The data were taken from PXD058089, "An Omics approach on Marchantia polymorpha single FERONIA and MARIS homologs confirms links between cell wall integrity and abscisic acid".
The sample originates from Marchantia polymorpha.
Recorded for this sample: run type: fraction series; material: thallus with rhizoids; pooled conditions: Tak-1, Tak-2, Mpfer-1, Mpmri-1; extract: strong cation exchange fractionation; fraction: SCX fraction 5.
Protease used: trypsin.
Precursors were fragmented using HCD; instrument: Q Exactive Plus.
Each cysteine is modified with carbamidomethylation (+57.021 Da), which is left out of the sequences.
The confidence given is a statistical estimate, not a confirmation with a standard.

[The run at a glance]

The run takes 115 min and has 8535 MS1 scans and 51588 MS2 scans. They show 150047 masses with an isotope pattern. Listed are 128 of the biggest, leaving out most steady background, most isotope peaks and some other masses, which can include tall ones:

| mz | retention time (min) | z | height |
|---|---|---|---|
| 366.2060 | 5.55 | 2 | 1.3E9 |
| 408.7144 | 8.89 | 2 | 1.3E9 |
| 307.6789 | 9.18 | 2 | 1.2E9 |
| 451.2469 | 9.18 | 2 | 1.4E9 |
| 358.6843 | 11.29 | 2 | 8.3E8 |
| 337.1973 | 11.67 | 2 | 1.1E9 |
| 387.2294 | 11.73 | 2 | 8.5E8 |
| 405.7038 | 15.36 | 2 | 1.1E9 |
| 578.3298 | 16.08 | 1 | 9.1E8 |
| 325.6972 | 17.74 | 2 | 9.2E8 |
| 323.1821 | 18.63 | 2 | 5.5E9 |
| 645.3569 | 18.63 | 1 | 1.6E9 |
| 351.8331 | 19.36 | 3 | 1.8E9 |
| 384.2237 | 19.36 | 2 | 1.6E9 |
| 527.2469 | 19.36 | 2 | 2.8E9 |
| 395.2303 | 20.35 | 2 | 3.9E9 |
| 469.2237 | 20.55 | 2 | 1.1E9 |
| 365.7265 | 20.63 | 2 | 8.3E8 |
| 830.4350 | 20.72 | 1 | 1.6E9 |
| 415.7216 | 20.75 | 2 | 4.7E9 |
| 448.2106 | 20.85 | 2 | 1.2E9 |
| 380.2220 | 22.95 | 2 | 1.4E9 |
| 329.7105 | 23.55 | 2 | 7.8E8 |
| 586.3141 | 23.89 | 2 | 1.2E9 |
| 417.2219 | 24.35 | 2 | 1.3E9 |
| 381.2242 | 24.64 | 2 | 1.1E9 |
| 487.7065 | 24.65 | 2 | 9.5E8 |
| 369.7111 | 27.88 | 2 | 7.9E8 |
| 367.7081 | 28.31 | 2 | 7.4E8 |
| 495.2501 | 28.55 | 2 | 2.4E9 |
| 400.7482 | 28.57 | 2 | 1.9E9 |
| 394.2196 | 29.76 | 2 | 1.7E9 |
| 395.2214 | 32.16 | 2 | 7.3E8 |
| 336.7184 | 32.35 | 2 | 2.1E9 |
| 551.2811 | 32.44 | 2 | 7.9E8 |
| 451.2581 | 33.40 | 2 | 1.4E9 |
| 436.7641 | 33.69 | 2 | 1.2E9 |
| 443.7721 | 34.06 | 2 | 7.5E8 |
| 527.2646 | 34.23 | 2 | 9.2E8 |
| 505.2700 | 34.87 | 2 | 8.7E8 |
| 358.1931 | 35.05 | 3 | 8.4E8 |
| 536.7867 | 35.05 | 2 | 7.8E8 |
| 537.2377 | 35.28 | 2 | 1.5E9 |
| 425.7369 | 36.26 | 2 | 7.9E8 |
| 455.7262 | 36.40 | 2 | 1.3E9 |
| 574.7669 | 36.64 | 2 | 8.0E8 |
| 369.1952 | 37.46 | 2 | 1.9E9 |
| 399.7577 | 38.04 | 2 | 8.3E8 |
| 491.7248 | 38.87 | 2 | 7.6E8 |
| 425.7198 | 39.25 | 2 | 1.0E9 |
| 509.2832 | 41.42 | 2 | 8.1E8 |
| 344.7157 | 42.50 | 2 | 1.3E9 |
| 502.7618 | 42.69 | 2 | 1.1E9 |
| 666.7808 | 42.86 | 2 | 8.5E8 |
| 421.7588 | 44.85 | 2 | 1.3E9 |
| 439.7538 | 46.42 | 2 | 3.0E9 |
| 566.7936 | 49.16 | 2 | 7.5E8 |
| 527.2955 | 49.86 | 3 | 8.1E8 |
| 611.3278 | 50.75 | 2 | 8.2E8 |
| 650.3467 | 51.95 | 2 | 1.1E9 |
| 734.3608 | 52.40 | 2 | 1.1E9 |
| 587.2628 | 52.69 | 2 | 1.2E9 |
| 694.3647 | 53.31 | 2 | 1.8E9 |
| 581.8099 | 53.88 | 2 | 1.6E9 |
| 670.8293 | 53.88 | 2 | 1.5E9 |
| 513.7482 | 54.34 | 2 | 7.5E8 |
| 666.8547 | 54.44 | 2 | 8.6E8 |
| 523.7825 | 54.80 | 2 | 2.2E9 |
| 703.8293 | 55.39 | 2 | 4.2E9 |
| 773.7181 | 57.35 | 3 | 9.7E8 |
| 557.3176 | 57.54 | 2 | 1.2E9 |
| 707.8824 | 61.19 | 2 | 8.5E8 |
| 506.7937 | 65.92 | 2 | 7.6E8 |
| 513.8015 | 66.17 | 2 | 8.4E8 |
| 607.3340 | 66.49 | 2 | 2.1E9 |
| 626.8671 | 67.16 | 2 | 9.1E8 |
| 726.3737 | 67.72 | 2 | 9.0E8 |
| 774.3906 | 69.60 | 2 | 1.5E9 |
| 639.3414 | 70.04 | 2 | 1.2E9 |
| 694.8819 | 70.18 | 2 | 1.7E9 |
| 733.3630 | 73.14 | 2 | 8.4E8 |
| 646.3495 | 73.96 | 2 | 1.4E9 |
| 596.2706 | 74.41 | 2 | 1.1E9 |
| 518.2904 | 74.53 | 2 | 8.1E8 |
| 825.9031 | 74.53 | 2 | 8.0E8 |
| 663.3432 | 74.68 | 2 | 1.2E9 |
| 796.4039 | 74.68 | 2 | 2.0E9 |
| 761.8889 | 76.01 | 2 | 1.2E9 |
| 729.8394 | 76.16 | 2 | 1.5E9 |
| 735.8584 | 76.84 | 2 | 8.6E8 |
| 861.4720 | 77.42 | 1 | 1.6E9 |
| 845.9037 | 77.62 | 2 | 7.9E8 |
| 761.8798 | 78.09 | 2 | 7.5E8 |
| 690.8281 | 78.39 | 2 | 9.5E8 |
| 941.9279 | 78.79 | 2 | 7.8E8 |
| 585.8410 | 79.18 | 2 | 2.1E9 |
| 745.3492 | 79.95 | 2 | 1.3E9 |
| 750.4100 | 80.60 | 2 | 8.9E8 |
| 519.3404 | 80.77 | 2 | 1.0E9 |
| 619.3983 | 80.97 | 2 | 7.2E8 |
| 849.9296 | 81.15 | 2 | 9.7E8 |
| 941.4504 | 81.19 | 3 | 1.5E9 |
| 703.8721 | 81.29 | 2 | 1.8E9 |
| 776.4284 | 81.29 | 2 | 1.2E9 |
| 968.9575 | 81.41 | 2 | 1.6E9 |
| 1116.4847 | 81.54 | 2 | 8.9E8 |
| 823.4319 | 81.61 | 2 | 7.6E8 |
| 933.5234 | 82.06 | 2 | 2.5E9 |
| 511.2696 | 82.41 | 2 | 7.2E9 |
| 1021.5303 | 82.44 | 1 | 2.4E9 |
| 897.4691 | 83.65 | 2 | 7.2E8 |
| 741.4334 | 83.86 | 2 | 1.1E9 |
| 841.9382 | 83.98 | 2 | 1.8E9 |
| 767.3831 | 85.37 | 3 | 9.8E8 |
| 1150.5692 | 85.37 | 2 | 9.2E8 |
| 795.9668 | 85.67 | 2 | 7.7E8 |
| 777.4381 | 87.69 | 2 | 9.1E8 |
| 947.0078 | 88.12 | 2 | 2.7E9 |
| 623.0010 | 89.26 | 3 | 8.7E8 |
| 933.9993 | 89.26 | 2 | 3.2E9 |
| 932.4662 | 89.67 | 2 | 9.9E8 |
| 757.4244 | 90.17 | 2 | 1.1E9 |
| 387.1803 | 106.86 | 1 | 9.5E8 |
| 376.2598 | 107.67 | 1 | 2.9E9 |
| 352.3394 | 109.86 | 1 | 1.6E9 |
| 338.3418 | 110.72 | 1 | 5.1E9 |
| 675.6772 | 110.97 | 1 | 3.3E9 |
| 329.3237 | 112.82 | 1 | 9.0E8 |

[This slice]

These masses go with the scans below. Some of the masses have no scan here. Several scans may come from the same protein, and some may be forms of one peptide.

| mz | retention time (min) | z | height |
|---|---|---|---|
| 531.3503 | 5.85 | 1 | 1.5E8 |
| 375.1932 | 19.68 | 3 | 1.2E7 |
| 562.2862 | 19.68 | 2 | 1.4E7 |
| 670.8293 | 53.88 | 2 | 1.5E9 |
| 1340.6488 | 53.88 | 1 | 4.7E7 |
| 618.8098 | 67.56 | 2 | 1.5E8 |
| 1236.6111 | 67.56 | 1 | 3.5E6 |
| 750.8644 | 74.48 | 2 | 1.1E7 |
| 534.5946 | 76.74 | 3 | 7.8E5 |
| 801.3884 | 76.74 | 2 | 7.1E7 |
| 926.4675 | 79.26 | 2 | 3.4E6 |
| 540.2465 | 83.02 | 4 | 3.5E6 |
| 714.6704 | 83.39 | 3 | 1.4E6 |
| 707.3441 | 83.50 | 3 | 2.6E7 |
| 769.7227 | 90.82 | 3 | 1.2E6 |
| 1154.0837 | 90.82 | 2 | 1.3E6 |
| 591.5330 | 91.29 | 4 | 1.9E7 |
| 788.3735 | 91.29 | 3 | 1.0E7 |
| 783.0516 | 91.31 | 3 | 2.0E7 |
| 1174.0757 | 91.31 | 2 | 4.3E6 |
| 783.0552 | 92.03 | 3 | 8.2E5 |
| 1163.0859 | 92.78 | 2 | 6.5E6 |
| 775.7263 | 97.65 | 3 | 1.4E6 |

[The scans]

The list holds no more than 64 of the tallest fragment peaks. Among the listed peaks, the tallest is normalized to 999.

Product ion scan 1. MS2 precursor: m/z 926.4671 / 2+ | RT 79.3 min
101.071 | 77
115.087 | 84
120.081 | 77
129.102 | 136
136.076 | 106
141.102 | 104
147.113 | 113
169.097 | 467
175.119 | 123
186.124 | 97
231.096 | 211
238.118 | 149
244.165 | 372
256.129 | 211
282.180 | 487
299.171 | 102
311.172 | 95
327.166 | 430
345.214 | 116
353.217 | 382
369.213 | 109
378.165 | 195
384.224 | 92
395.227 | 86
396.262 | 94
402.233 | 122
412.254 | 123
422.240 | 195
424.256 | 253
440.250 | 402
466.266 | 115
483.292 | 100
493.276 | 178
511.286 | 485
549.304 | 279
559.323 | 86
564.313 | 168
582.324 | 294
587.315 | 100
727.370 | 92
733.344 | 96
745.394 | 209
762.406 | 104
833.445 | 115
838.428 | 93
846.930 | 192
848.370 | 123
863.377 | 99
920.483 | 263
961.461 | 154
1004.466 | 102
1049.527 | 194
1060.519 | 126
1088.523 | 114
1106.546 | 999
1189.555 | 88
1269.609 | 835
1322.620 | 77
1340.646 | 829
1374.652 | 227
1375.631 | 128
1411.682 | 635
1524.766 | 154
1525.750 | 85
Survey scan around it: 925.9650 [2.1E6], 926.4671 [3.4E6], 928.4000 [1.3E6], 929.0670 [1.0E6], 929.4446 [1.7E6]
Assignment: ASPALAAYGESANVFGTPK at M+1
Match probability: 0.99
From: 23 kDa subunit of oxygen evolving system of photosystem II (AXG93_509s1060, A0A176W9F6)
Peak annotations: 147.113 (y1), 244.165 (y2), 345.214 (y3), 402.233 (y4), 549.304 (y5), 762.406 (y7), 833.445 (y8), 920.483 (y9), 1049.527 (y10), 1106.546 (y11), 1269.609 (y12), 1340.646 (y13), 1411.682 (y14), 1524.766 (y15), 846.930 (y17++), 256.129 (b3), 327.166 (b4), 440.250 (b5), 511.286 (b6), 582.324 (b7), 745.394 (b8), 129.102 (y1-H2O), 384.224 (y4-H2O), 238.118 (b3-H2O), 422.240 (b5-H2O), 493.276 (b6-H2O), 564.313 (b7-H2O), 727.370 (b8-H2O), 299.171 (a4), 412.254 (a5), 483.292 (a6), 141.102 (internal-PA-CO), 169.097 (internal-PA), 282.180 (internal-PAL), 353.217 (internal-PALA), 369.213 (internal-SPAL), 424.256 (internal-PALAA), 587.315 (internal-PALAAY), 120.081 (Imm-F), 136.076 (Imm-Y)

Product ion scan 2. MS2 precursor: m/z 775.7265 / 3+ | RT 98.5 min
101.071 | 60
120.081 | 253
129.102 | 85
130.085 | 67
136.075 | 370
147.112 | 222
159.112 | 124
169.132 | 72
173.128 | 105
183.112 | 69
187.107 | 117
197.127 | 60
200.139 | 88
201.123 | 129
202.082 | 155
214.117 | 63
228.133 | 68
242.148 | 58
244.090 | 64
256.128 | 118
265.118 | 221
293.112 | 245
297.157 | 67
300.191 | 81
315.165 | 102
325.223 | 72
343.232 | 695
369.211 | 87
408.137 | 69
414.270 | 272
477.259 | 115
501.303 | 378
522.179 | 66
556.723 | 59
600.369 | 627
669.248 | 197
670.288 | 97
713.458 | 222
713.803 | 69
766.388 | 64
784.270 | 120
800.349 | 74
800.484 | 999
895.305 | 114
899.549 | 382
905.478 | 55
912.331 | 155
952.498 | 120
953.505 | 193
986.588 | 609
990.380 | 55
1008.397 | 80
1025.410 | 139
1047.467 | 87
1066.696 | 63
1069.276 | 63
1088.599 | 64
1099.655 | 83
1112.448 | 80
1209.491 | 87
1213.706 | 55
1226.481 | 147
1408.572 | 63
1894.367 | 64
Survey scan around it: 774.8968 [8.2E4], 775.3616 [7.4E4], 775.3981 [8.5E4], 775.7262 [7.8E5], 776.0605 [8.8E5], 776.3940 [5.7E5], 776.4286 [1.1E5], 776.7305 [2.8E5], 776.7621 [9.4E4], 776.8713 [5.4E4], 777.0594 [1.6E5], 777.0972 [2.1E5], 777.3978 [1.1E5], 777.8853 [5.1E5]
Assignment: YEDNFDQLSNLSVSIVSAPVK
Match probability: 0.99
From: 23 kDa subunit of oxygen evolving system of photosystem II (AXG93_509s1060, A0A176W9F6)
Peak annotations: 147.112 (y1), 343.232 (y3), 414.270 (y4), 501.303 (y5), 600.369 (y6), 713.458 (y7), 800.484 (y8), 899.549 (y9), 986.588 (y10), 1099.655 (y11), 1213.706 (y12), 293.112 (b2), 408.137 (b3), 522.179 (b4), 669.248 (b5), 784.270 (b6), 912.331 (b7), 1025.410 (b8), 1112.448 (b9), 1226.481 (b10), 129.102 (y1-H2O), 130.085 (y1-NH3), 325.223 (y3-H2O), 242.148 (y5-H2O++), 895.305 (b7-NH3), 1008.397 (b8-NH3), 265.118 (a2), 159.112 (internal-SV-CO), 169.132 (internal-PV-CO), 173.128 (internal-LS-CO), 183.112 (internal-LS-H2O), 187.107 (internal-SV), 197.127 (internal-PV), 200.139 (internal-NL-CO), 201.123 (internal-LS), 202.082 (internal-SN), 228.133 (internal-NL), 244.090 (internal-DQ), 256.128 (internal-SAP), 297.157 (internal-LSN-H2O), 300.191 (internal-LSV), 315.165 (internal-LSN), 101.071 (Imm-Q), 120.081 (Imm-F), 136.075 (Imm-Y)

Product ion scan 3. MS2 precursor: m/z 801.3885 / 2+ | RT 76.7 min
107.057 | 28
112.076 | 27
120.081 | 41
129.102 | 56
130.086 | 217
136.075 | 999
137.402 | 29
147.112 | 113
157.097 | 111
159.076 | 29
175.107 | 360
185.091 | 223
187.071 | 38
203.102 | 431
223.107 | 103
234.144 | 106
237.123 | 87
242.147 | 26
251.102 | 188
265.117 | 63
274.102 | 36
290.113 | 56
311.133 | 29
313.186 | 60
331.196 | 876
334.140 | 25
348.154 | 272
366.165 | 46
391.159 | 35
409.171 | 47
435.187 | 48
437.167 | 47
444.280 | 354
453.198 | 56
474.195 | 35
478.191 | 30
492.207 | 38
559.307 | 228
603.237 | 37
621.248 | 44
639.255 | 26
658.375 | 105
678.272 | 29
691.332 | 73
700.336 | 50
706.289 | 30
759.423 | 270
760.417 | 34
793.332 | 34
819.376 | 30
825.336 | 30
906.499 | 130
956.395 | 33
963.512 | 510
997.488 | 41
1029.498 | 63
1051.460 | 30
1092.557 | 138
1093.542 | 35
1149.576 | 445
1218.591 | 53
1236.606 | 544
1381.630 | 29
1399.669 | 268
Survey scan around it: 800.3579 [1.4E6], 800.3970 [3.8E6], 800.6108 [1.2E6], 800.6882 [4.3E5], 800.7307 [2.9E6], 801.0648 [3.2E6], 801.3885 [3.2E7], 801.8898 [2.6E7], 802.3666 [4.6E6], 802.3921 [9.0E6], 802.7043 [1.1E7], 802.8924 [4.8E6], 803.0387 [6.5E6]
Assignment: TTYSGEGFTVDLPSK
Match probability: 0.99
From: 23 kDa subunit of oxygen evolving system of photosystem II (AXG93_509s1060, A0A176W9F6)
Peak annotations: 147.112 (y1), 234.144 (y2), 331.196 (y3), 444.280 (y4), 559.307 (y5), 658.375 (y6), 759.423 (y7), 906.499 (y8), 963.512 (y9), 1092.557 (y10), 1149.576 (y11), 1236.606 (y12), 1399.669 (y13), 700.336 (y13++), 203.102 (b2), 366.165 (b3), 453.198 (b4), 639.255 (b6), 129.102 (y1-H2O), 130.086 (y1-NH3), 313.186 (y3-H2O), 1218.591 (y12-H2O), 691.332 (y13-H2O++), 185.091 (b2-H2O), 348.154 (b3-H2O), 435.187 (b4-H2O), 492.207 (b5-H2O), 621.248 (b6-H2O), 678.272 (b7-H2O), 825.336 (b8-H2O), 175.107 (a2), 159.076 (internal-GE-CO), 187.071 (internal-GE), 223.107 (internal-YS-CO), 237.123 (internal-TY-CO), 251.102 (internal-YS), 265.117 (internal-TY), 274.102 (internal-SGE), 334.140 (internal-EGF), 391.159 (internal-GEGF), 409.171 (internal-TYSG), 437.167 (internal-YSGE), 120.081 (Imm-F), 136.075 (Imm-Y)

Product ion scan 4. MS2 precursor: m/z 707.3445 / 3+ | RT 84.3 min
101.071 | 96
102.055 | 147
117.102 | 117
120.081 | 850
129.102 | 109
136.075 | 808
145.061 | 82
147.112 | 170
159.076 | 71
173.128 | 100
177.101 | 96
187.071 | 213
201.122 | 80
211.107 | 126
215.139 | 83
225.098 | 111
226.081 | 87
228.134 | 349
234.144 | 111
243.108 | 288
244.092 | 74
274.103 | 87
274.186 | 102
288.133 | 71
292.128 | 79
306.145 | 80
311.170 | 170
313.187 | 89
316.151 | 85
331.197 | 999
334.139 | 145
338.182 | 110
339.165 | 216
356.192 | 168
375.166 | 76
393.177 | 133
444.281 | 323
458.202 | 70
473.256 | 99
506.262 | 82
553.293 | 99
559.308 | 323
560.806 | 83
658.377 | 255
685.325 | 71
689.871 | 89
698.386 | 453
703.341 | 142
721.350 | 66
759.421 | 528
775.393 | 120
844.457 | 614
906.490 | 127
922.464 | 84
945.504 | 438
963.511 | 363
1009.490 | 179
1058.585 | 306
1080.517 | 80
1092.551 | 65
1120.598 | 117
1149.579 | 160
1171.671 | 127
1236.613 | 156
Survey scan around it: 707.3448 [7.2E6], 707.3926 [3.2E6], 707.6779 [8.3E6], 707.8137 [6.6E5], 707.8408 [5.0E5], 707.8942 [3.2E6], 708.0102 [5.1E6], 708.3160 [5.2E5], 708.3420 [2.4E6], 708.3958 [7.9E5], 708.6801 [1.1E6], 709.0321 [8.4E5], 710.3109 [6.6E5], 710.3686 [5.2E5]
Relative to scan 3, this peptide measures about 518.25 Da heavier. Recurring here: scan 3's y5, y6, y7, y8, y9, y10, y11 and y12. Shifted by that mass: scan 3's b2 to 721.350 (b7 here).
Assignment: VQSGFTTYSGEGFTVDLPSK
Match probability: 0.99
From: 23 kDa subunit of oxygen evolving system of photosystem II (AXG93_509s1060, A0A176W9F6)
Peak annotations: 147.112 (y1), 234.144 (y2), 331.197 (y3), 444.281 (y4), 559.308 (y5), 658.377 (y6), 759.421 (y7), 906.490 (y8), 963.511 (y9), 1092.551 (y10), 1149.579 (y11), 1236.613 (y12), 228.134 (b2), 721.350 (b7), 129.102 (y1-H2O), 313.187 (y3-H2O), 945.504 (y9-H2O), 473.256 (y9-H2O++), 211.107 (b2-NH3), 703.341 (b7-H2O), 145.061 (internal-SG), 159.076 (internal-GE-CO), 173.128 (internal-TV-CO), 187.071 (internal-GE), 201.122 (internal-TV), 226.081 (internal-GEG-H2O), 244.092 (internal-GEG), 274.103 (internal-SGE), 288.133 (internal-GFT-H2O), 292.128 (internal-SGF), 306.145 (internal-GFT), 316.151 (internal-TVD), 334.139 (internal-EGF), 393.177 (internal-SGFT), 101.071 (Imm-Q), 102.055 (Imm-E), 120.081 (Imm-F), 136.075 (Imm-Y)

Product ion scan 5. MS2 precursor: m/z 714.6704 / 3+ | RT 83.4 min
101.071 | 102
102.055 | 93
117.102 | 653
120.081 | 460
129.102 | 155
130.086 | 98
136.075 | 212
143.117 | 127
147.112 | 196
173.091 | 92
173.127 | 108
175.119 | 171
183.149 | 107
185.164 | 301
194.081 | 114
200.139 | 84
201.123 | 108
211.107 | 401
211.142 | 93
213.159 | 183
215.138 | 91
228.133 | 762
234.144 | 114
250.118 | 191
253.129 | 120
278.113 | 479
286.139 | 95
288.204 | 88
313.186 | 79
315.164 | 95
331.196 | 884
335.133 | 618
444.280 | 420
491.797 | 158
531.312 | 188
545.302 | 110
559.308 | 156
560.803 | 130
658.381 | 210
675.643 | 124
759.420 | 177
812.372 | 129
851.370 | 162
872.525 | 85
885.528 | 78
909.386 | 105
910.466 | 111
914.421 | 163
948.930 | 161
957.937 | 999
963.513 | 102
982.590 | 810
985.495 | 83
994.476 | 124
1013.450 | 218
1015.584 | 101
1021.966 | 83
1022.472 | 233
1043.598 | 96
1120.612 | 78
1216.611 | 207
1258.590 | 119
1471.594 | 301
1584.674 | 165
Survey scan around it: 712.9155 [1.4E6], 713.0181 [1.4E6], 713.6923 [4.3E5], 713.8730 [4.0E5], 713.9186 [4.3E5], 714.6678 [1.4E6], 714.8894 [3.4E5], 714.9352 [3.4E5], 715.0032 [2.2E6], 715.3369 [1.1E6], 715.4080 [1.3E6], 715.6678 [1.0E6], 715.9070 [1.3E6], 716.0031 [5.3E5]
Against scan 4, the neutral mass is about 21.98 Da heavier. The peaks in common include that scan's y1, y2, y3, y4, y5, y6, y7 and y9. Moved by the same mass: scan 4's y12 to 1258.590.
Assignment: VQSGFTTYSGEGFTVDLPSK, carrying a sodium ion in place of a proton (+21.982 Da) at an undetermined site
Match probability: 0.90
From: 23 kDa subunit of oxygen evolving system of photosystem II (AXG93_509s1060, A0A176W9F6)
Peak annotations: 147.112 (y1), 234.144 (y2), 331.196 (y3), 444.280 (y4), 559.308 (y5), 658.381 (y6), 759.420 (y7), 963.513 (y9), 1258.590 (y12), 812.372 (y15++), 914.421 (y17++), 957.937 (y18++), 1021.966 (y19++), 228.133 (b2), 315.164 (b3), 129.102 (y1-H2O), 130.086 (y1-NH3), 313.186 (y3-H2O), 948.930 (y18-H2O++), 1013.450 (y19-NH3++), 211.107 (b2-NH3), 200.139 (a2), 173.127 (internal-TV-CO), 183.149 (internal-LP-CO), 201.123 (internal-TV), 211.142 (internal-LP), 101.071 (Imm-Q), 120.081 (Imm-F), 136.075 (Imm-Y)

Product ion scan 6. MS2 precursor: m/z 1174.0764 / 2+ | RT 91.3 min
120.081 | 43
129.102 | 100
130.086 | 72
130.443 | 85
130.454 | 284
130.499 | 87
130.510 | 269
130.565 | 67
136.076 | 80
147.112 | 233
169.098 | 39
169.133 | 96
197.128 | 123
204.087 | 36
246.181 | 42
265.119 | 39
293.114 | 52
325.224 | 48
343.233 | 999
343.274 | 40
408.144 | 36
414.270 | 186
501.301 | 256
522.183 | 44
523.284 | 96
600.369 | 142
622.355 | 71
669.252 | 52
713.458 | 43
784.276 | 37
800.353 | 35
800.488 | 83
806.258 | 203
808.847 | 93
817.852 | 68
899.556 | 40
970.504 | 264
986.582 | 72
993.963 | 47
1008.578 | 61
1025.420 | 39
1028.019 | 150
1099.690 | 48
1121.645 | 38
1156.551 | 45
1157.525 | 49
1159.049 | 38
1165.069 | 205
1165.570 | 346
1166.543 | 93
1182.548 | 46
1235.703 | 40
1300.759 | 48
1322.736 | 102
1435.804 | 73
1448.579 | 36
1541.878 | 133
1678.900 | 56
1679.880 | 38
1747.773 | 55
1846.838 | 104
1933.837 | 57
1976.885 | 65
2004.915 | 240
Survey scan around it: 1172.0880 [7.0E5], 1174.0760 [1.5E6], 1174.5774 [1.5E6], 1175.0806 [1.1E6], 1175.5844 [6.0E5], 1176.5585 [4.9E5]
Assignment: unidentified

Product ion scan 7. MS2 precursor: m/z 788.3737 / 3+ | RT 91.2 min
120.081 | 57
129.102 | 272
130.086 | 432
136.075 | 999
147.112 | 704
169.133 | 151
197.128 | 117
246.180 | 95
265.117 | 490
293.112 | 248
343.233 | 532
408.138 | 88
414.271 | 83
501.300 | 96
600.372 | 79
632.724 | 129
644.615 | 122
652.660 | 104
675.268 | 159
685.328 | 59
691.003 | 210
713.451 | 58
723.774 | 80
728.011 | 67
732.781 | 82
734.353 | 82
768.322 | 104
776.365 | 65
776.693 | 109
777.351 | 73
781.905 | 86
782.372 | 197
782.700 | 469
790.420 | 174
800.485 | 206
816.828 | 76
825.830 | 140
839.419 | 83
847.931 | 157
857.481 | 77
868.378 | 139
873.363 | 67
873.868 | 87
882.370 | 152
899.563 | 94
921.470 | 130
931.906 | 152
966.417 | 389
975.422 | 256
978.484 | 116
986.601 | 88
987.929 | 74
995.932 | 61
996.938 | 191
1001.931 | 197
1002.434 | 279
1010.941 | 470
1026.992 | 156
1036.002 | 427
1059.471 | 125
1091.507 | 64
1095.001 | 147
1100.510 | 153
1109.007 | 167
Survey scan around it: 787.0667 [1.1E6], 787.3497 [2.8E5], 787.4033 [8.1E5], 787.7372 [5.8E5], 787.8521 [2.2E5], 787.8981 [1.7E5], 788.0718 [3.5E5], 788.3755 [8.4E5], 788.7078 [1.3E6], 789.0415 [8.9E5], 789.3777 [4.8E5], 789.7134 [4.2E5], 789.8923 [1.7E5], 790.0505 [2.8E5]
Relative to scan 2, the neutral mass is about 37.94 Da heavier. The peaks in common include that scan's y3, y4, y5, y6, y7, y8, y9 and y10.
Assignment: YEDNFDQLSNLSVSIVSAPVK with a calcium ion in place of two protons (+37.947 Da) (unlocalised)
Match probability: 0.90
From: 23 kDa subunit of oxygen evolving system of photosystem II (AXG93_509s1060, A0A176W9F6)
Peak annotations: 147.112 (y1), 246.180 (y2), 343.233 (y3), 414.271 (y4), 501.300 (y5), 600.372 (y6), 713.451 (y7), 800.485 (y8), 899.563 (y9), 986.601 (y10), 847.931 (y16++), 921.470 (y17++), 978.484 (y18++), 652.660 (y18+++), 1036.002 (y19++), 691.003 (y19+++), 1100.510 (y20++), 293.112 (b2), 408.138 (b3), 129.102 (y1-H2O), 130.086 (y1-NH3), 839.419 (y16-NH3++), 1026.992 (y19-H2O++), 1091.507 (y20-H2O++), 265.117 (a2), 782.372 (parent-H2O+++), 782.700 (parent-NH3+++), 169.133 (internal-PV-CO), 197.128 (internal-PV), 120.081 (Imm-F), 136.075 (Imm-Y)

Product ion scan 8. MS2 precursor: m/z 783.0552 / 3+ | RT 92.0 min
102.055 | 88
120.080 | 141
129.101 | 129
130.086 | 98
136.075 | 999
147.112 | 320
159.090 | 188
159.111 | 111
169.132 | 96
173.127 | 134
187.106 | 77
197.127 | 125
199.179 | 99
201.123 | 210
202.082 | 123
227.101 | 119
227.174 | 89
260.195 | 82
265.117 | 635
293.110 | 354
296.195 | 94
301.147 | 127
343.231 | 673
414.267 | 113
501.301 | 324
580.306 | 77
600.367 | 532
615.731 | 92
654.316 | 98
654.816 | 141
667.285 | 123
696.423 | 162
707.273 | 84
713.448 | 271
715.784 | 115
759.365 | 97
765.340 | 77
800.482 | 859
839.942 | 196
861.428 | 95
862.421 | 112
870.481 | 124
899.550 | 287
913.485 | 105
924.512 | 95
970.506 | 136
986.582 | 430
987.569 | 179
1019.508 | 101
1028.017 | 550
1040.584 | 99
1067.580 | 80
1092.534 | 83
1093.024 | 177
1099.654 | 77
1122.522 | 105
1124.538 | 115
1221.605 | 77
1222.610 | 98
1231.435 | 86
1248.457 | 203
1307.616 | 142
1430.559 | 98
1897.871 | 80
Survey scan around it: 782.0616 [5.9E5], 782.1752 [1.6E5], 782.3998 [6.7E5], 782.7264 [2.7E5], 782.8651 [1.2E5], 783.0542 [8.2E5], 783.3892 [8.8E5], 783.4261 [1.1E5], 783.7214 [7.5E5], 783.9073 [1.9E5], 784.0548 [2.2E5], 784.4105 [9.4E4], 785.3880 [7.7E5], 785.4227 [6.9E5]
Relative to scan 2, this peptide measures about 21.99 Da heavier. Shared peaks include that scan's y4, y5, y6, y7, y8, y9, y10 and y11. Shifted by that mass: scan 2's b10 to 1248.457.
Assignment: YEDNFDQLSNLSVSIVSAPVK and a sodium ion in place of a proton (+21.982 Da), position not fixed by the fragments
Match probability: 0.90
From: 23 kDa subunit of oxygen evolving system of photosystem II (AXG93_509s1060, A0A176W9F6)
Peak annotations: 147.112 (y1), 343.231 (y3), 414.267 (y4), 501.301 (y5), 600.367 (y6), 713.448 (y7), 800.482 (y8), 899.550 (y9), 986.582 (y10), 1099.654 (y11), 839.942 (y16++), 913.485 (y17++), 970.506 (y18++), 1028.017 (y19++), 1092.534 (y20++), 293.110 (b2), 1248.457 (b10), 129.101 (y1-H2O), 130.086 (y1-NH3), 696.423 (y7-NH3), 1019.508 (y19-NH3++), 1231.435 (b10-NH3), 1430.559 (b12-H2O), 265.117 (a2), 159.111 (internal-SV-CO), 169.132 (internal-PV-CO), 173.127 (internal-LS-CO), 187.106 (internal-SV), 197.127 (internal-PV), 201.123 (internal-LS), 202.082 (internal-SN), 102.055 (Imm-E), 120.080 (Imm-F), 136.075 (Imm-Y)

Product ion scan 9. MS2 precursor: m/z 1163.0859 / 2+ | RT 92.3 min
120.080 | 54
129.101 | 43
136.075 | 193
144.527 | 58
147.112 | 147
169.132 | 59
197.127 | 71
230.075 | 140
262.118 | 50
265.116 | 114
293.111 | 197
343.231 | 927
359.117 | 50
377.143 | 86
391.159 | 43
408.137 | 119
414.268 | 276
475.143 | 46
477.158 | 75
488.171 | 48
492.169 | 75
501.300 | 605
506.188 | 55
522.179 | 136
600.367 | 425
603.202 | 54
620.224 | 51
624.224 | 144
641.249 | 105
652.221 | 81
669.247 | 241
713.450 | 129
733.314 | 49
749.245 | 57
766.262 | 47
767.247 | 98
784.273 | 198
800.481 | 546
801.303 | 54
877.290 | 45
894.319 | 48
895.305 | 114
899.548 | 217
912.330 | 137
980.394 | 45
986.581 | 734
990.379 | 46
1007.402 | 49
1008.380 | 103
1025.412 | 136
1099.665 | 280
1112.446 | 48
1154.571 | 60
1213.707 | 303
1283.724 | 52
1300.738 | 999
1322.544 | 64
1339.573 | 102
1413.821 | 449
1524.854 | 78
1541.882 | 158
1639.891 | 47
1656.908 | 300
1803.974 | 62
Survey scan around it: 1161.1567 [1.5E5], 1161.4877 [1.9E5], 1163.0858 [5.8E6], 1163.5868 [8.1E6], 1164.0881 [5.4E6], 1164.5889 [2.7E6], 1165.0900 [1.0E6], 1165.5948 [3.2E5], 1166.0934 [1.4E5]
Same neutral mass as scan 2, at another charge, but 6 min earlier. Shared peaks include that scan's y5, y6, y7, y8, y9, y10, y11 and y12.
Assignment: YEDNFDQLSNLSVSIVSAPVK
Match probability: 0.99
From: 23 kDa subunit of oxygen evolving system of photosystem II (AXG93_509s1060, A0A176W9F6)
Peak annotations: 147.112 (y1), 343.231 (y3), 414.268 (y4), 501.300 (y5), 600.367 (y6), 713.450 (y7), 800.481 (y8), 899.548 (y9), 986.581 (y10), 1099.665 (y11), 1213.707 (y12), 1300.738 (y13), 1413.821 (y14), 1541.882 (y15), 1656.908 (y16), 1803.974 (y17), 293.111 (b2), 408.137 (b3), 522.179 (b4), 669.247 (b5), 784.273 (b6), 912.330 (b7), 1025.412 (b8), 1112.446 (b9), 1339.573 (b11), 129.101 (y1-H2O), 1524.854 (y15-NH3), 1639.891 (y16-NH3), 652.221 (b5-NH3), 766.262 (b6-H2O), 767.247 (b6-NH3), 894.319 (b7-H2O), 895.305 (b7-NH3), 1007.402 (b8-H2O), 1008.380 (b8-NH3), 1322.544 (b11-NH3), 265.116 (a2), 641.249 (a5), 1154.571 (parent-NH3++), 169.132 (internal-PV-CO), 197.127 (internal-PV), 230.075 (internal-DN), 262.118 (internal-NF), 359.117 (internal-EDN), 377.143 (internal-DNF), 391.159 (internal-FDQ), 492.169 (internal-DNFD), 506.188 (internal-EDNF), 120.080 (Imm-F), 136.075 (Imm-Y)

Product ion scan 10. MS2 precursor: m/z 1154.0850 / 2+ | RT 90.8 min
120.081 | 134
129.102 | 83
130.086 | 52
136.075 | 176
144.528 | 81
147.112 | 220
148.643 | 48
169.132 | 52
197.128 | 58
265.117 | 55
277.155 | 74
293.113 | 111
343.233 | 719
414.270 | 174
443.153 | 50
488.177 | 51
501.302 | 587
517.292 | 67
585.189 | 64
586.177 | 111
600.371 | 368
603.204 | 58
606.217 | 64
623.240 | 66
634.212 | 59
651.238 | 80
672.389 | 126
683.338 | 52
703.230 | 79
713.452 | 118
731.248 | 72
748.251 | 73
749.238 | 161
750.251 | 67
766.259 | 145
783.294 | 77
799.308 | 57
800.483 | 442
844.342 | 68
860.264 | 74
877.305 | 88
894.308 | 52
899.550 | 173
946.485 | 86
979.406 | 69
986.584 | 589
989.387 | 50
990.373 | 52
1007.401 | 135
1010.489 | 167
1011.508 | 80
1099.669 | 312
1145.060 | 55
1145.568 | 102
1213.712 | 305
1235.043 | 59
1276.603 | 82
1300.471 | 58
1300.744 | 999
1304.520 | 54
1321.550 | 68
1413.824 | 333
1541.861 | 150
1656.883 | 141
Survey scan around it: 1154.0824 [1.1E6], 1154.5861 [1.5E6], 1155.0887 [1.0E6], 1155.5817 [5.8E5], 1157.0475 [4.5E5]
Relative to scan 9, the neutral mass is about 18.00 Da lighter. Shared peaks include scan 9's y7, y8, y9, y10, y11, y12, y13 and y14. Shifted by that mass: that scan's b5 to 651.238, b6 to 766.259, b8 to 1007.401, b11 to 1321.550.
Assignment: YED(-18.01)NFDQLSNLSVSIVSAPVK
Match probability: 0.85
Alternative assignments: none of these - 0.15
From: 23 kDa subunit of oxygen evolving system of photosystem II (AXG93_509s1060, A0A176W9F6)
Peak annotations: 147.112 (y1), 343.233 (y3), 414.270 (y4), 501.302 (y5), 600.371 (y6), 713.452 (y7), 800.483 (y8), 899.550 (y9), 986.584 (y10), 1099.669 (y11), 1213.712 (y12), 1300.744 (y13), 1413.824 (y14), 293.113 (b2), 651.238 (b5), 766.259 (b6), 1007.401 (b8), 1321.550 (b11), 129.102 (y1-H2O), 130.086 (y1-NH3), 634.212 (b5-NH3), 748.251 (b6-H2O), 749.238 (b6-NH3), 877.305 (b7-NH3), 989.387 (b8-H2O), 990.373 (b8-NH3), 265.117 (a2), 623.240 (a5), 979.406 (a8), 1145.060 (parent-H2O++), 1145.568 (parent-NH3++), 169.132 (internal-PV-CO), 197.128 (internal-PV), 488.177 (internal-ED(-18.01)NF), 120.081 (Imm-F), 136.075 (Imm-Y)

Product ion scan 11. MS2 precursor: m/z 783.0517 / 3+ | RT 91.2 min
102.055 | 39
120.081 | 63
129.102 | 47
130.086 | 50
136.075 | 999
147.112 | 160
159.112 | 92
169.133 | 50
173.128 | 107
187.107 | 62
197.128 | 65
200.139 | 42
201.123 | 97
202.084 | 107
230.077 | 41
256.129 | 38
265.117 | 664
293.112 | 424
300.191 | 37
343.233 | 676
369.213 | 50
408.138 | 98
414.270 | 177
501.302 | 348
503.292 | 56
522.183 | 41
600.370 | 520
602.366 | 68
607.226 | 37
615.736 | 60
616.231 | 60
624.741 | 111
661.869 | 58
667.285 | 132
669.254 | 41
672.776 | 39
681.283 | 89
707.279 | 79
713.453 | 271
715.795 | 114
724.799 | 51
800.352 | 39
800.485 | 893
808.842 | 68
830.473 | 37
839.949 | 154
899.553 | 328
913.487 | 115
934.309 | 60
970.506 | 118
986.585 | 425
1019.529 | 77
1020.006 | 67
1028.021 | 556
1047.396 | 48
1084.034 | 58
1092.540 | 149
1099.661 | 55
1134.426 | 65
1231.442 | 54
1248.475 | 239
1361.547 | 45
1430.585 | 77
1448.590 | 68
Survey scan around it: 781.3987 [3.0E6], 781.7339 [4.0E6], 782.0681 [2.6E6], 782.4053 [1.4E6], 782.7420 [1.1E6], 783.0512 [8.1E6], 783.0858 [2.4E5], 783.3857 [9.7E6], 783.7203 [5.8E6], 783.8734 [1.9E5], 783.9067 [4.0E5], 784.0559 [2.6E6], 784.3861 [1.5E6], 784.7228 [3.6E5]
Same precursor as scan 8. The peaks in common include that scan's y9, y10, y11, y16++, y17++, y18++, y19++ and y20++.
Assignment: YEDNFDQLSNLSVSIVSAPVK and a sodium ion in place of a proton (+21.982 Da), position not fixed by the fragments
Match probability: 0.90
From: 23 kDa subunit of oxygen evolving system of photosystem II (AXG93_509s1060, A0A176W9F6)
Peak annotations: 147.112 (y1), 343.233 (y3), 414.270 (y4), 501.302 (y5), 600.370 (y6), 713.453 (y7), 800.485 (y8), 899.553 (y9), 986.585 (y10), 1099.661 (y11), 839.949 (y16++), 913.487 (y17++), 970.506 (y18++), 1028.021 (y19++), 1092.540 (y20++), 293.112 (b2), 408.138 (b3), 522.183 (b4), 669.254 (b5), 934.309 (b7), 1047.396 (b8), 1134.426 (b9), 1248.475 (b10), 1361.547 (b11), 1448.590 (b12), 129.102 (y1-H2O), 130.086 (y1-NH3), 1084.034 (y20-NH3++), 1231.442 (b10-NH3), 1430.585 (b12-H2O), 265.117 (a2), 159.112 (internal-SV-CO), 169.133 (internal-PV-CO), 173.128 (internal-LS-CO), 187.107 (internal-SV), 197.128 (internal-PV), 201.123 (internal-LS), 202.084 (internal-SN), 230.077 (internal-DN), 256.129 (internal-SAP), 300.191 (internal-LSV), 102.055 (Imm-E), 120.081 (Imm-F), 136.075 (Imm-Y)

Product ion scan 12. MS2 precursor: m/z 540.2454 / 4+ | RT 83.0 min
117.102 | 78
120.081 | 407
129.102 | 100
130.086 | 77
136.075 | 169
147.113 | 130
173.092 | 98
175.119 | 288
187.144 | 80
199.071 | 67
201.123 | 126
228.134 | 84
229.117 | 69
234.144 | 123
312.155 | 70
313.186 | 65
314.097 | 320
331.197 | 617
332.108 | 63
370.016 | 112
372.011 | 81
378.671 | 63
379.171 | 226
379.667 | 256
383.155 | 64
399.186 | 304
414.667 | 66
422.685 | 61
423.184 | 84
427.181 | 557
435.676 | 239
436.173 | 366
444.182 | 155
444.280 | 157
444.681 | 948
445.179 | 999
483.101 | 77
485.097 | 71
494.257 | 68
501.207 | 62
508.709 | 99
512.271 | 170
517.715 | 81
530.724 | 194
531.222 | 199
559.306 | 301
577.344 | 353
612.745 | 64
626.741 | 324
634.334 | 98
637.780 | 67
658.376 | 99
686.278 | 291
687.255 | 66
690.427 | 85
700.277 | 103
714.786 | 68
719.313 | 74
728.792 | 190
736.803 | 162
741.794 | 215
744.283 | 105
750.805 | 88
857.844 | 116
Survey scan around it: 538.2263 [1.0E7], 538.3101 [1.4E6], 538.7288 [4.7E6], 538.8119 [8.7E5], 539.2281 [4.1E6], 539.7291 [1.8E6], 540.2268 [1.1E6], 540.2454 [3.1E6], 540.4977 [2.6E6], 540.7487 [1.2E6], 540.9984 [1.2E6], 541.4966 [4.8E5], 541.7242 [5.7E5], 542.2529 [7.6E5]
Assignment: VQSGFTTYSGEGFTVDLPSK with a calcium ion in place of two protons (+37.947 Da) (unlocalised)
Match probability: 0.40
Alternative assignments: none of these - 0.60
From: 23 kDa subunit of oxygen evolving system of photosystem II (AXG93_509s1060, A0A176W9F6), if the peptide is right
Peak annotations: 147.113 (y1), 234.144 (y2), 331.197 (y3), 444.280 (y4), 559.306 (y5), 658.376 (y6), 637.780 (y12++), 719.313 (y13++), 228.134 (b2), 129.102 (y1-H2O), 130.086 (y1-NH3), 313.186 (y3-H2O), 120.081 (Imm-F), 136.075 (Imm-Y)

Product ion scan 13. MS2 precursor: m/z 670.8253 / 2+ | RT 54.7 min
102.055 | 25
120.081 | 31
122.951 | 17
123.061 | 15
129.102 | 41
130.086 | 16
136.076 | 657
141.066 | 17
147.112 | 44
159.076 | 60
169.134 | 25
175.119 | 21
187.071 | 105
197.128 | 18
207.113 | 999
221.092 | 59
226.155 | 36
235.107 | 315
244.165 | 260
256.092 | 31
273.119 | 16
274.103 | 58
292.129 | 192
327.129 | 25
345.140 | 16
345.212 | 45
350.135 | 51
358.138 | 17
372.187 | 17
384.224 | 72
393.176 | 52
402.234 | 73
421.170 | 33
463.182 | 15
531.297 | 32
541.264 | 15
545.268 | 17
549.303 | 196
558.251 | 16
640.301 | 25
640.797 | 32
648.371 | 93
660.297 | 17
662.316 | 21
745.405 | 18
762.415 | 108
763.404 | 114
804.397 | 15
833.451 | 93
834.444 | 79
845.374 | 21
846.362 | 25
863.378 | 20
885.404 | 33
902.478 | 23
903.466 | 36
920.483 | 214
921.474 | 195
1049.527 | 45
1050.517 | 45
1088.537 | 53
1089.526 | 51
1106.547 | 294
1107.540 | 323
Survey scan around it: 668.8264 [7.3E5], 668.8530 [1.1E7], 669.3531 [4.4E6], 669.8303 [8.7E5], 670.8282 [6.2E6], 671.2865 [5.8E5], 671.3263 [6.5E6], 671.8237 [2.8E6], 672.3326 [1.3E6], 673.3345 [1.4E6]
Assignment: AYGESANVFGTPK
Match probability: 0.99
From: 23 kDa subunit of oxygen evolving system of photosystem II (AXG93_509s1060, A0A176W9F6)
Peak annotations: 147.112 (y1), 244.165 (y2), 345.212 (y3), 402.234 (y4), 549.303 (y5), 648.371 (y6), 762.415 (y7), 833.451 (y8), 920.483 (y9), 1049.527 (y10), 1106.547 (y11), 235.107 (b2), 292.129 (b3), 421.170 (b4), 129.102 (y1-H2O), 130.086 (y1-NH3), 226.155 (y2-H2O), 384.224 (y4-H2O), 531.297 (y5-H2O), 902.478 (y9-H2O), 1088.537 (y11-H2O), 1089.526 (y11-NH3), 545.268 (y11-NH3++), 207.113 (a2), 393.176 (a4), 662.316 (parent-NH3++), 141.066 (internal-SA-H2O), 159.076 (internal-SA), 187.071 (internal-GE), 221.092 (internal-YG), 256.092 (internal-GES-H2O), 273.119 (internal-SAN), 274.103 (internal-GES), 345.140 (internal-GESA), 350.135 (internal-YGE), 372.187 (internal-SANV), 102.055 (Imm-E), 120.081 (Imm-F), 136.076 (Imm-Y)

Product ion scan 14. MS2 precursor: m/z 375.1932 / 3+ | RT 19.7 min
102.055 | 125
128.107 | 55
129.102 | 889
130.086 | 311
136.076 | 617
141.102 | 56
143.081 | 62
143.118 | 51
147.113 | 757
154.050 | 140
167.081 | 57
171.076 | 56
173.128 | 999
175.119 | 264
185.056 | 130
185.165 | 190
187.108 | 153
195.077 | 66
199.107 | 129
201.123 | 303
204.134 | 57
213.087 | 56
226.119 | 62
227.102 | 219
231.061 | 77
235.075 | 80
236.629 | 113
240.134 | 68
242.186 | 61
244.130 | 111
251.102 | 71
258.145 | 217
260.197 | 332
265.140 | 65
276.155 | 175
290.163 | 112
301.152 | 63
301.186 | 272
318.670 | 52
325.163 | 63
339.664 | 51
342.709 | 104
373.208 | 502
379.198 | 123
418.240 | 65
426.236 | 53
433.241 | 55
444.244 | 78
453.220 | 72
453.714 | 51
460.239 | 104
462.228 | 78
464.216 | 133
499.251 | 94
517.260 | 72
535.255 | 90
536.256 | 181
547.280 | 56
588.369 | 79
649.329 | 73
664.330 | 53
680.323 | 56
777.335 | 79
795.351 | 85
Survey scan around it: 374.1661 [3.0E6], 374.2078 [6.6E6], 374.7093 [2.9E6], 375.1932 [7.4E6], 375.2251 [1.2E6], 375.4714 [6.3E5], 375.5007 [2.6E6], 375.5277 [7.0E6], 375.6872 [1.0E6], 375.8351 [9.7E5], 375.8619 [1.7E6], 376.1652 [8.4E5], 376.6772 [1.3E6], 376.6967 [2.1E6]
Assignment: SIKDYGSPEK
Match probability: 0.99
From: 23 kDa subunit of oxygen evolving system of photosystem II (AXG93_509s1060, A0A176W9F6)
Peak annotations: 147.113 (y1), 276.155 (y2), 373.208 (y3), 187.108 (y3++), 460.239 (y4), 517.260 (y5), 680.323 (y6), 795.351 (y7), 462.228 (y8++), 201.123 (b2), 444.244 (b4), 664.330 (b6), 129.102 (y1-H2O), 130.086 (y1-NH3), 258.145 (y2-H2O), 499.251 (y5-H2O), 777.335 (y7-H2O), 453.220 (y8-H2O++), 453.714 (y8-NH3++), 426.236 (b4-H2O), 173.128 (a2), 199.107 (internal-PE-CO), 227.102 (internal-PE), 242.186 (internal-IK), 244.130 (internal-KD), 464.216 (internal-KDYG), 102.055 (Imm-E), 136.076 (Imm-Y)

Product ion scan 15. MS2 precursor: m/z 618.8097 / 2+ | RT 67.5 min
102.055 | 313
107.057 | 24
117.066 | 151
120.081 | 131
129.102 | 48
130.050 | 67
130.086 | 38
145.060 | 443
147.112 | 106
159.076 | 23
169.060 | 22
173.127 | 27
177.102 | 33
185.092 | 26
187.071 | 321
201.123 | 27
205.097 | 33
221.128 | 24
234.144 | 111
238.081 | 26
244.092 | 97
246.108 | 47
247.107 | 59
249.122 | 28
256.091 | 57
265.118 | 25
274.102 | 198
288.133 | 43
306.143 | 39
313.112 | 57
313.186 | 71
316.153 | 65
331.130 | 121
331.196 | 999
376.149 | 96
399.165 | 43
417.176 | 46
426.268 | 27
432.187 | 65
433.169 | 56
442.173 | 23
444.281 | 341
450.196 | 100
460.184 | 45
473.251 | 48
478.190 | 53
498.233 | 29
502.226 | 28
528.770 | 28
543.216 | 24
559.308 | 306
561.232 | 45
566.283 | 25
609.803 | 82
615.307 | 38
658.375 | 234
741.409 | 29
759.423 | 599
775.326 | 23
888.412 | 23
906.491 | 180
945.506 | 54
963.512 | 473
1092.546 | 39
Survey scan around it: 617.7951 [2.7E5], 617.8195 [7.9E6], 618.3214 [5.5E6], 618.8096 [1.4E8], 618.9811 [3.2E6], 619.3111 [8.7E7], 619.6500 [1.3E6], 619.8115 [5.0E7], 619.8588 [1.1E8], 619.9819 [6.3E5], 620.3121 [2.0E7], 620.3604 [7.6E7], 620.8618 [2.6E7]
Against scan 3, the neutral mass is about 365.16 Da lighter. Recurring here: that scan's y3, y4, y5, y6, y7, y8, y9 and y10. Shifted by that mass: that scan's b6 to 274.102 (b3 here).
Assignment: SGEGFTVDLPSK
Match probability: 0.99
From: 23 kDa subunit of oxygen evolving system of photosystem II (AXG93_509s1060, A0A176W9F6)
Peak annotations: 147.112 (y1), 234.144 (y2), 331.196 (y3), 444.281 (y4), 559.308 (y5), 658.375 (y6), 759.423 (y7), 906.491 (y8), 963.512 (y9), 1092.546 (y10), 145.060 (b2), 274.102 (b3), 478.190 (b5), 129.102 (y1-H2O), 130.086 (y1-NH3), 313.186 (y3-H2O), 426.268 (y4-H2O), 741.409 (y7-H2O), 945.506 (y9-H2O), 473.251 (y9-H2O++), 566.283 (y11-H2O++), 256.091 (b3-H2O), 313.112 (b4-H2O), 460.184 (b5-H2O), 561.232 (b6-H2O), 775.326 (b8-H2O), 888.412 (b9-H2O), 117.066 (a2), 246.108 (a3), 450.196 (a5), 609.803 (parent-H2O++), 159.076 (internal-GE-CO), 169.060 (internal-GE-H2O), 173.127 (internal-TV-CO), 177.102 (internal-GF-CO), 185.092 (internal-PS), 187.071 (internal-GE), 201.123 (internal-TV), 205.097 (internal-GF), 221.128 (internal-FT-CO), 244.092 (internal-GEG), 249.122 (internal-FT), 288.133 (internal-GFT-H2O), 306.143 (internal-GFT), 102.055 (Imm-E), 120.081 (Imm-F)

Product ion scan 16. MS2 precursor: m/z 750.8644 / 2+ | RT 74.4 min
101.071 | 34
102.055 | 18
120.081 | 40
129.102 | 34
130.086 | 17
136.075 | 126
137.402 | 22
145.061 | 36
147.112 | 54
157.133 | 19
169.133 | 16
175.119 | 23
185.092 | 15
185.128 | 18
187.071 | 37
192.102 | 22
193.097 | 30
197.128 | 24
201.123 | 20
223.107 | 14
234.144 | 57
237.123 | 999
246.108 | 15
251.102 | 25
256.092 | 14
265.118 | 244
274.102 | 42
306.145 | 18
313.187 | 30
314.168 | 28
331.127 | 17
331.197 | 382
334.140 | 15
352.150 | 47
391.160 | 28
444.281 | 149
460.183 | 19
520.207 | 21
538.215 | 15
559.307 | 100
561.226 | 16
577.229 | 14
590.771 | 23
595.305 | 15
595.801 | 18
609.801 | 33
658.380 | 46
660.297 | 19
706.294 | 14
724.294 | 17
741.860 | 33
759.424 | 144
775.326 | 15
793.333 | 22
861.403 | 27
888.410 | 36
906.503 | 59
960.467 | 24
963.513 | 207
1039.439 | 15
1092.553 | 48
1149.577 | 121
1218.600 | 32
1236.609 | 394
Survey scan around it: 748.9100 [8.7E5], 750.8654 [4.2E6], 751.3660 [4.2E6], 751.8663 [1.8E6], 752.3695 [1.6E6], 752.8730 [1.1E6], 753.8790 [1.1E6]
Compared with scan 3, the neutral mass is about 101.05 Da lighter. Shared peaks include that scan's y4, y5, y6, y7, y9, y10, y11 and y12. Shifted by that mass: scan 3's b3 to 265.118 (b2 here), b4 to 352.150 (b3 here), b6 to 538.215 (b5 here).
Assignment: TYSGEGFTVDLPSK
Match probability: 0.99
From: 23 kDa subunit of oxygen evolving system of photosystem II (AXG93_509s1060, A0A176W9F6)
Peak annotations: 147.112 (y1), 234.144 (y2), 331.197 (y3), 444.281 (y4), 559.307 (y5), 658.380 (y6), 759.424 (y7), 963.513 (y9), 1092.553 (y10), 1149.577 (y11), 1236.609 (y12), 265.118 (b2), 352.150 (b3), 538.215 (b5), 129.102 (y1-H2O), 130.086 (y1-NH3), 313.187 (y3-H2O), 314.168 (y3-NH3), 1218.600 (y12-H2O), 609.801 (y12-H2O++), 334.140 (b3-H2O), 391.160 (b4-H2O), 520.207 (b5-H2O), 577.229 (b6-H2O), 724.294 (b7-H2O), 1039.439 (b10-H2O), 237.123 (a2), 741.860 (parent-H2O++), 145.061 (internal-SG), 185.092 (internal-PS), 187.071 (internal-GE), 201.123 (internal-TV), 223.107 (internal-YS-CO), 251.102 (internal-YS), 256.092 (internal-SGE-H2O), 274.102 (internal-SGE), 306.145 (internal-GFT), 102.055 (Imm-E), 120.081 (Imm-F), 136.075 (Imm-Y)

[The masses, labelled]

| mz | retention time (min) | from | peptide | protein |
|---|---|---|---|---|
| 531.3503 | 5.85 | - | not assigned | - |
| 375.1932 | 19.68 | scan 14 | SIKDYGSPEK | 23 kDa subunit of oxygen evolving system of photosystem II (A0A176W9F6) |
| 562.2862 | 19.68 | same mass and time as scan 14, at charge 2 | SIKDYGSPEK | 23 kDa subunit of oxygen evolving system of photosystem II (A0A176W9F6) |
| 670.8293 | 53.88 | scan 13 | AYGESANVFGTPK | 23 kDa subunit of oxygen evolving system of photosystem II (A0A176W9F6) |
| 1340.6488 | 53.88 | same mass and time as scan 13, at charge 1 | AYGESANVFGTPK | 23 kDa subunit of oxygen evolving system of photosystem II (A0A176W9F6) |
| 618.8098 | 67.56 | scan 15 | SGEGFTVDLPSK | 23 kDa subunit of oxygen evolving system of photosystem II (A0A176W9F6) |
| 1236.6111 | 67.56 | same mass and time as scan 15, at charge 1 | SGEGFTVDLPSK | 23 kDa subunit of oxygen evolving system of photosystem II (A0A176W9F6) |
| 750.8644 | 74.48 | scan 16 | TYSGEGFTVDLPSK | 23 kDa subunit of oxygen evolving system of photosystem II (A0A176W9F6) |
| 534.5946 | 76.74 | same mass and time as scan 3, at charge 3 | TTYSGEGFTVDLPSK | 23 kDa subunit of oxygen evolving system of photosystem II (A0A176W9F6) |
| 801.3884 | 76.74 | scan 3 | TTYSGEGFTVDLPSK | 23 kDa subunit of oxygen evolving system of photosystem II (A0A176W9F6) |
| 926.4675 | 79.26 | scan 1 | ASPALAAYGESANVFGTPK at M+1 | 23 kDa subunit of oxygen evolving system of photosystem II (A0A176W9F6) |
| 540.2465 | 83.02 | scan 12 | VQSGFTTYSGEGFTVDLPSK with a calcium ion in place of two protons (+37.947 Da); the site is not settled (only a guess) | 23 kDa subunit of oxygen evolving system of photosystem II (A0A176W9F6), if the peptide is right |
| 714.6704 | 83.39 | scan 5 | VQSGFTTYSGEGFTVDLPSK plus a sodium ion in place of a proton (+21.982 Da), site not determined | 23 kDa subunit of oxygen evolving system of photosystem II (A0A176W9F6) |
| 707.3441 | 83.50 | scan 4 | VQSGFTTYSGEGFTVDLPSK | 23 kDa subunit of oxygen evolving system of photosystem II (A0A176W9F6) |
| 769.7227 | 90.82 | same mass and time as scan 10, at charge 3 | YED(-18.01)NFDQLSNLSVSIVSAPVK | 23 kDa subunit of oxygen evolving system of photosystem II (A0A176W9F6) |
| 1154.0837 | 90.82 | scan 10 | YED(-18.01)NFDQLSNLSVSIVSAPVK | 23 kDa subunit of oxygen evolving system of photosystem II (A0A176W9F6) |
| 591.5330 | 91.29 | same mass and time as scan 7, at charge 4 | YEDNFDQLSNLSVSIVSAPVK, carrying a calcium ion in place of two protons (+37.947 Da) at an undetermined site | 23 kDa subunit of oxygen evolving system of photosystem II (A0A176W9F6) |
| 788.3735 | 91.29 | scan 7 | YEDNFDQLSNLSVSIVSAPVK with a calcium ion in place of two protons (+37.947 Da) (unlocalised) | 23 kDa subunit of oxygen evolving system of photosystem II (A0A176W9F6) |
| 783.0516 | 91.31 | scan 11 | YEDNFDQLSNLSVSIVSAPVK with a sodium ion in place of a proton (+21.982 Da) (unlocalised) | 23 kDa subunit of oxygen evolving system of photosystem II (A0A176W9F6) |
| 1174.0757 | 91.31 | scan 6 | not assigned | - |
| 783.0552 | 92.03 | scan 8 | YEDNFDQLSNLSVSIVSAPVK + a sodium ion in place of a proton (+21.982 Da) (site open) | 23 kDa subunit of oxygen evolving system of photosystem II (A0A176W9F6) |
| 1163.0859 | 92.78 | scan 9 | YEDNFDQLSNLSVSIVSAPVK | 23 kDa subunit of oxygen evolving system of photosystem II (A0A176W9F6) |
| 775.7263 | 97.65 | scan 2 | YEDNFDQLSNLSVSIVSAPVK | 23 kDa subunit of oxygen evolving system of photosystem II (A0A176W9F6) |

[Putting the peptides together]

- Scans 1, 2, 3, 4, 5, 7, 8, 9, 10, 11, 13, 14, 15 and 16: 8 peptides of 23 kDa subunit of oxygen evolving system of photosystem II (AXG93_509s1060, A0A176W9F6). These scans cover residues 216-254 and 270-300 of its 407 residues. Scan 12 may belong here too.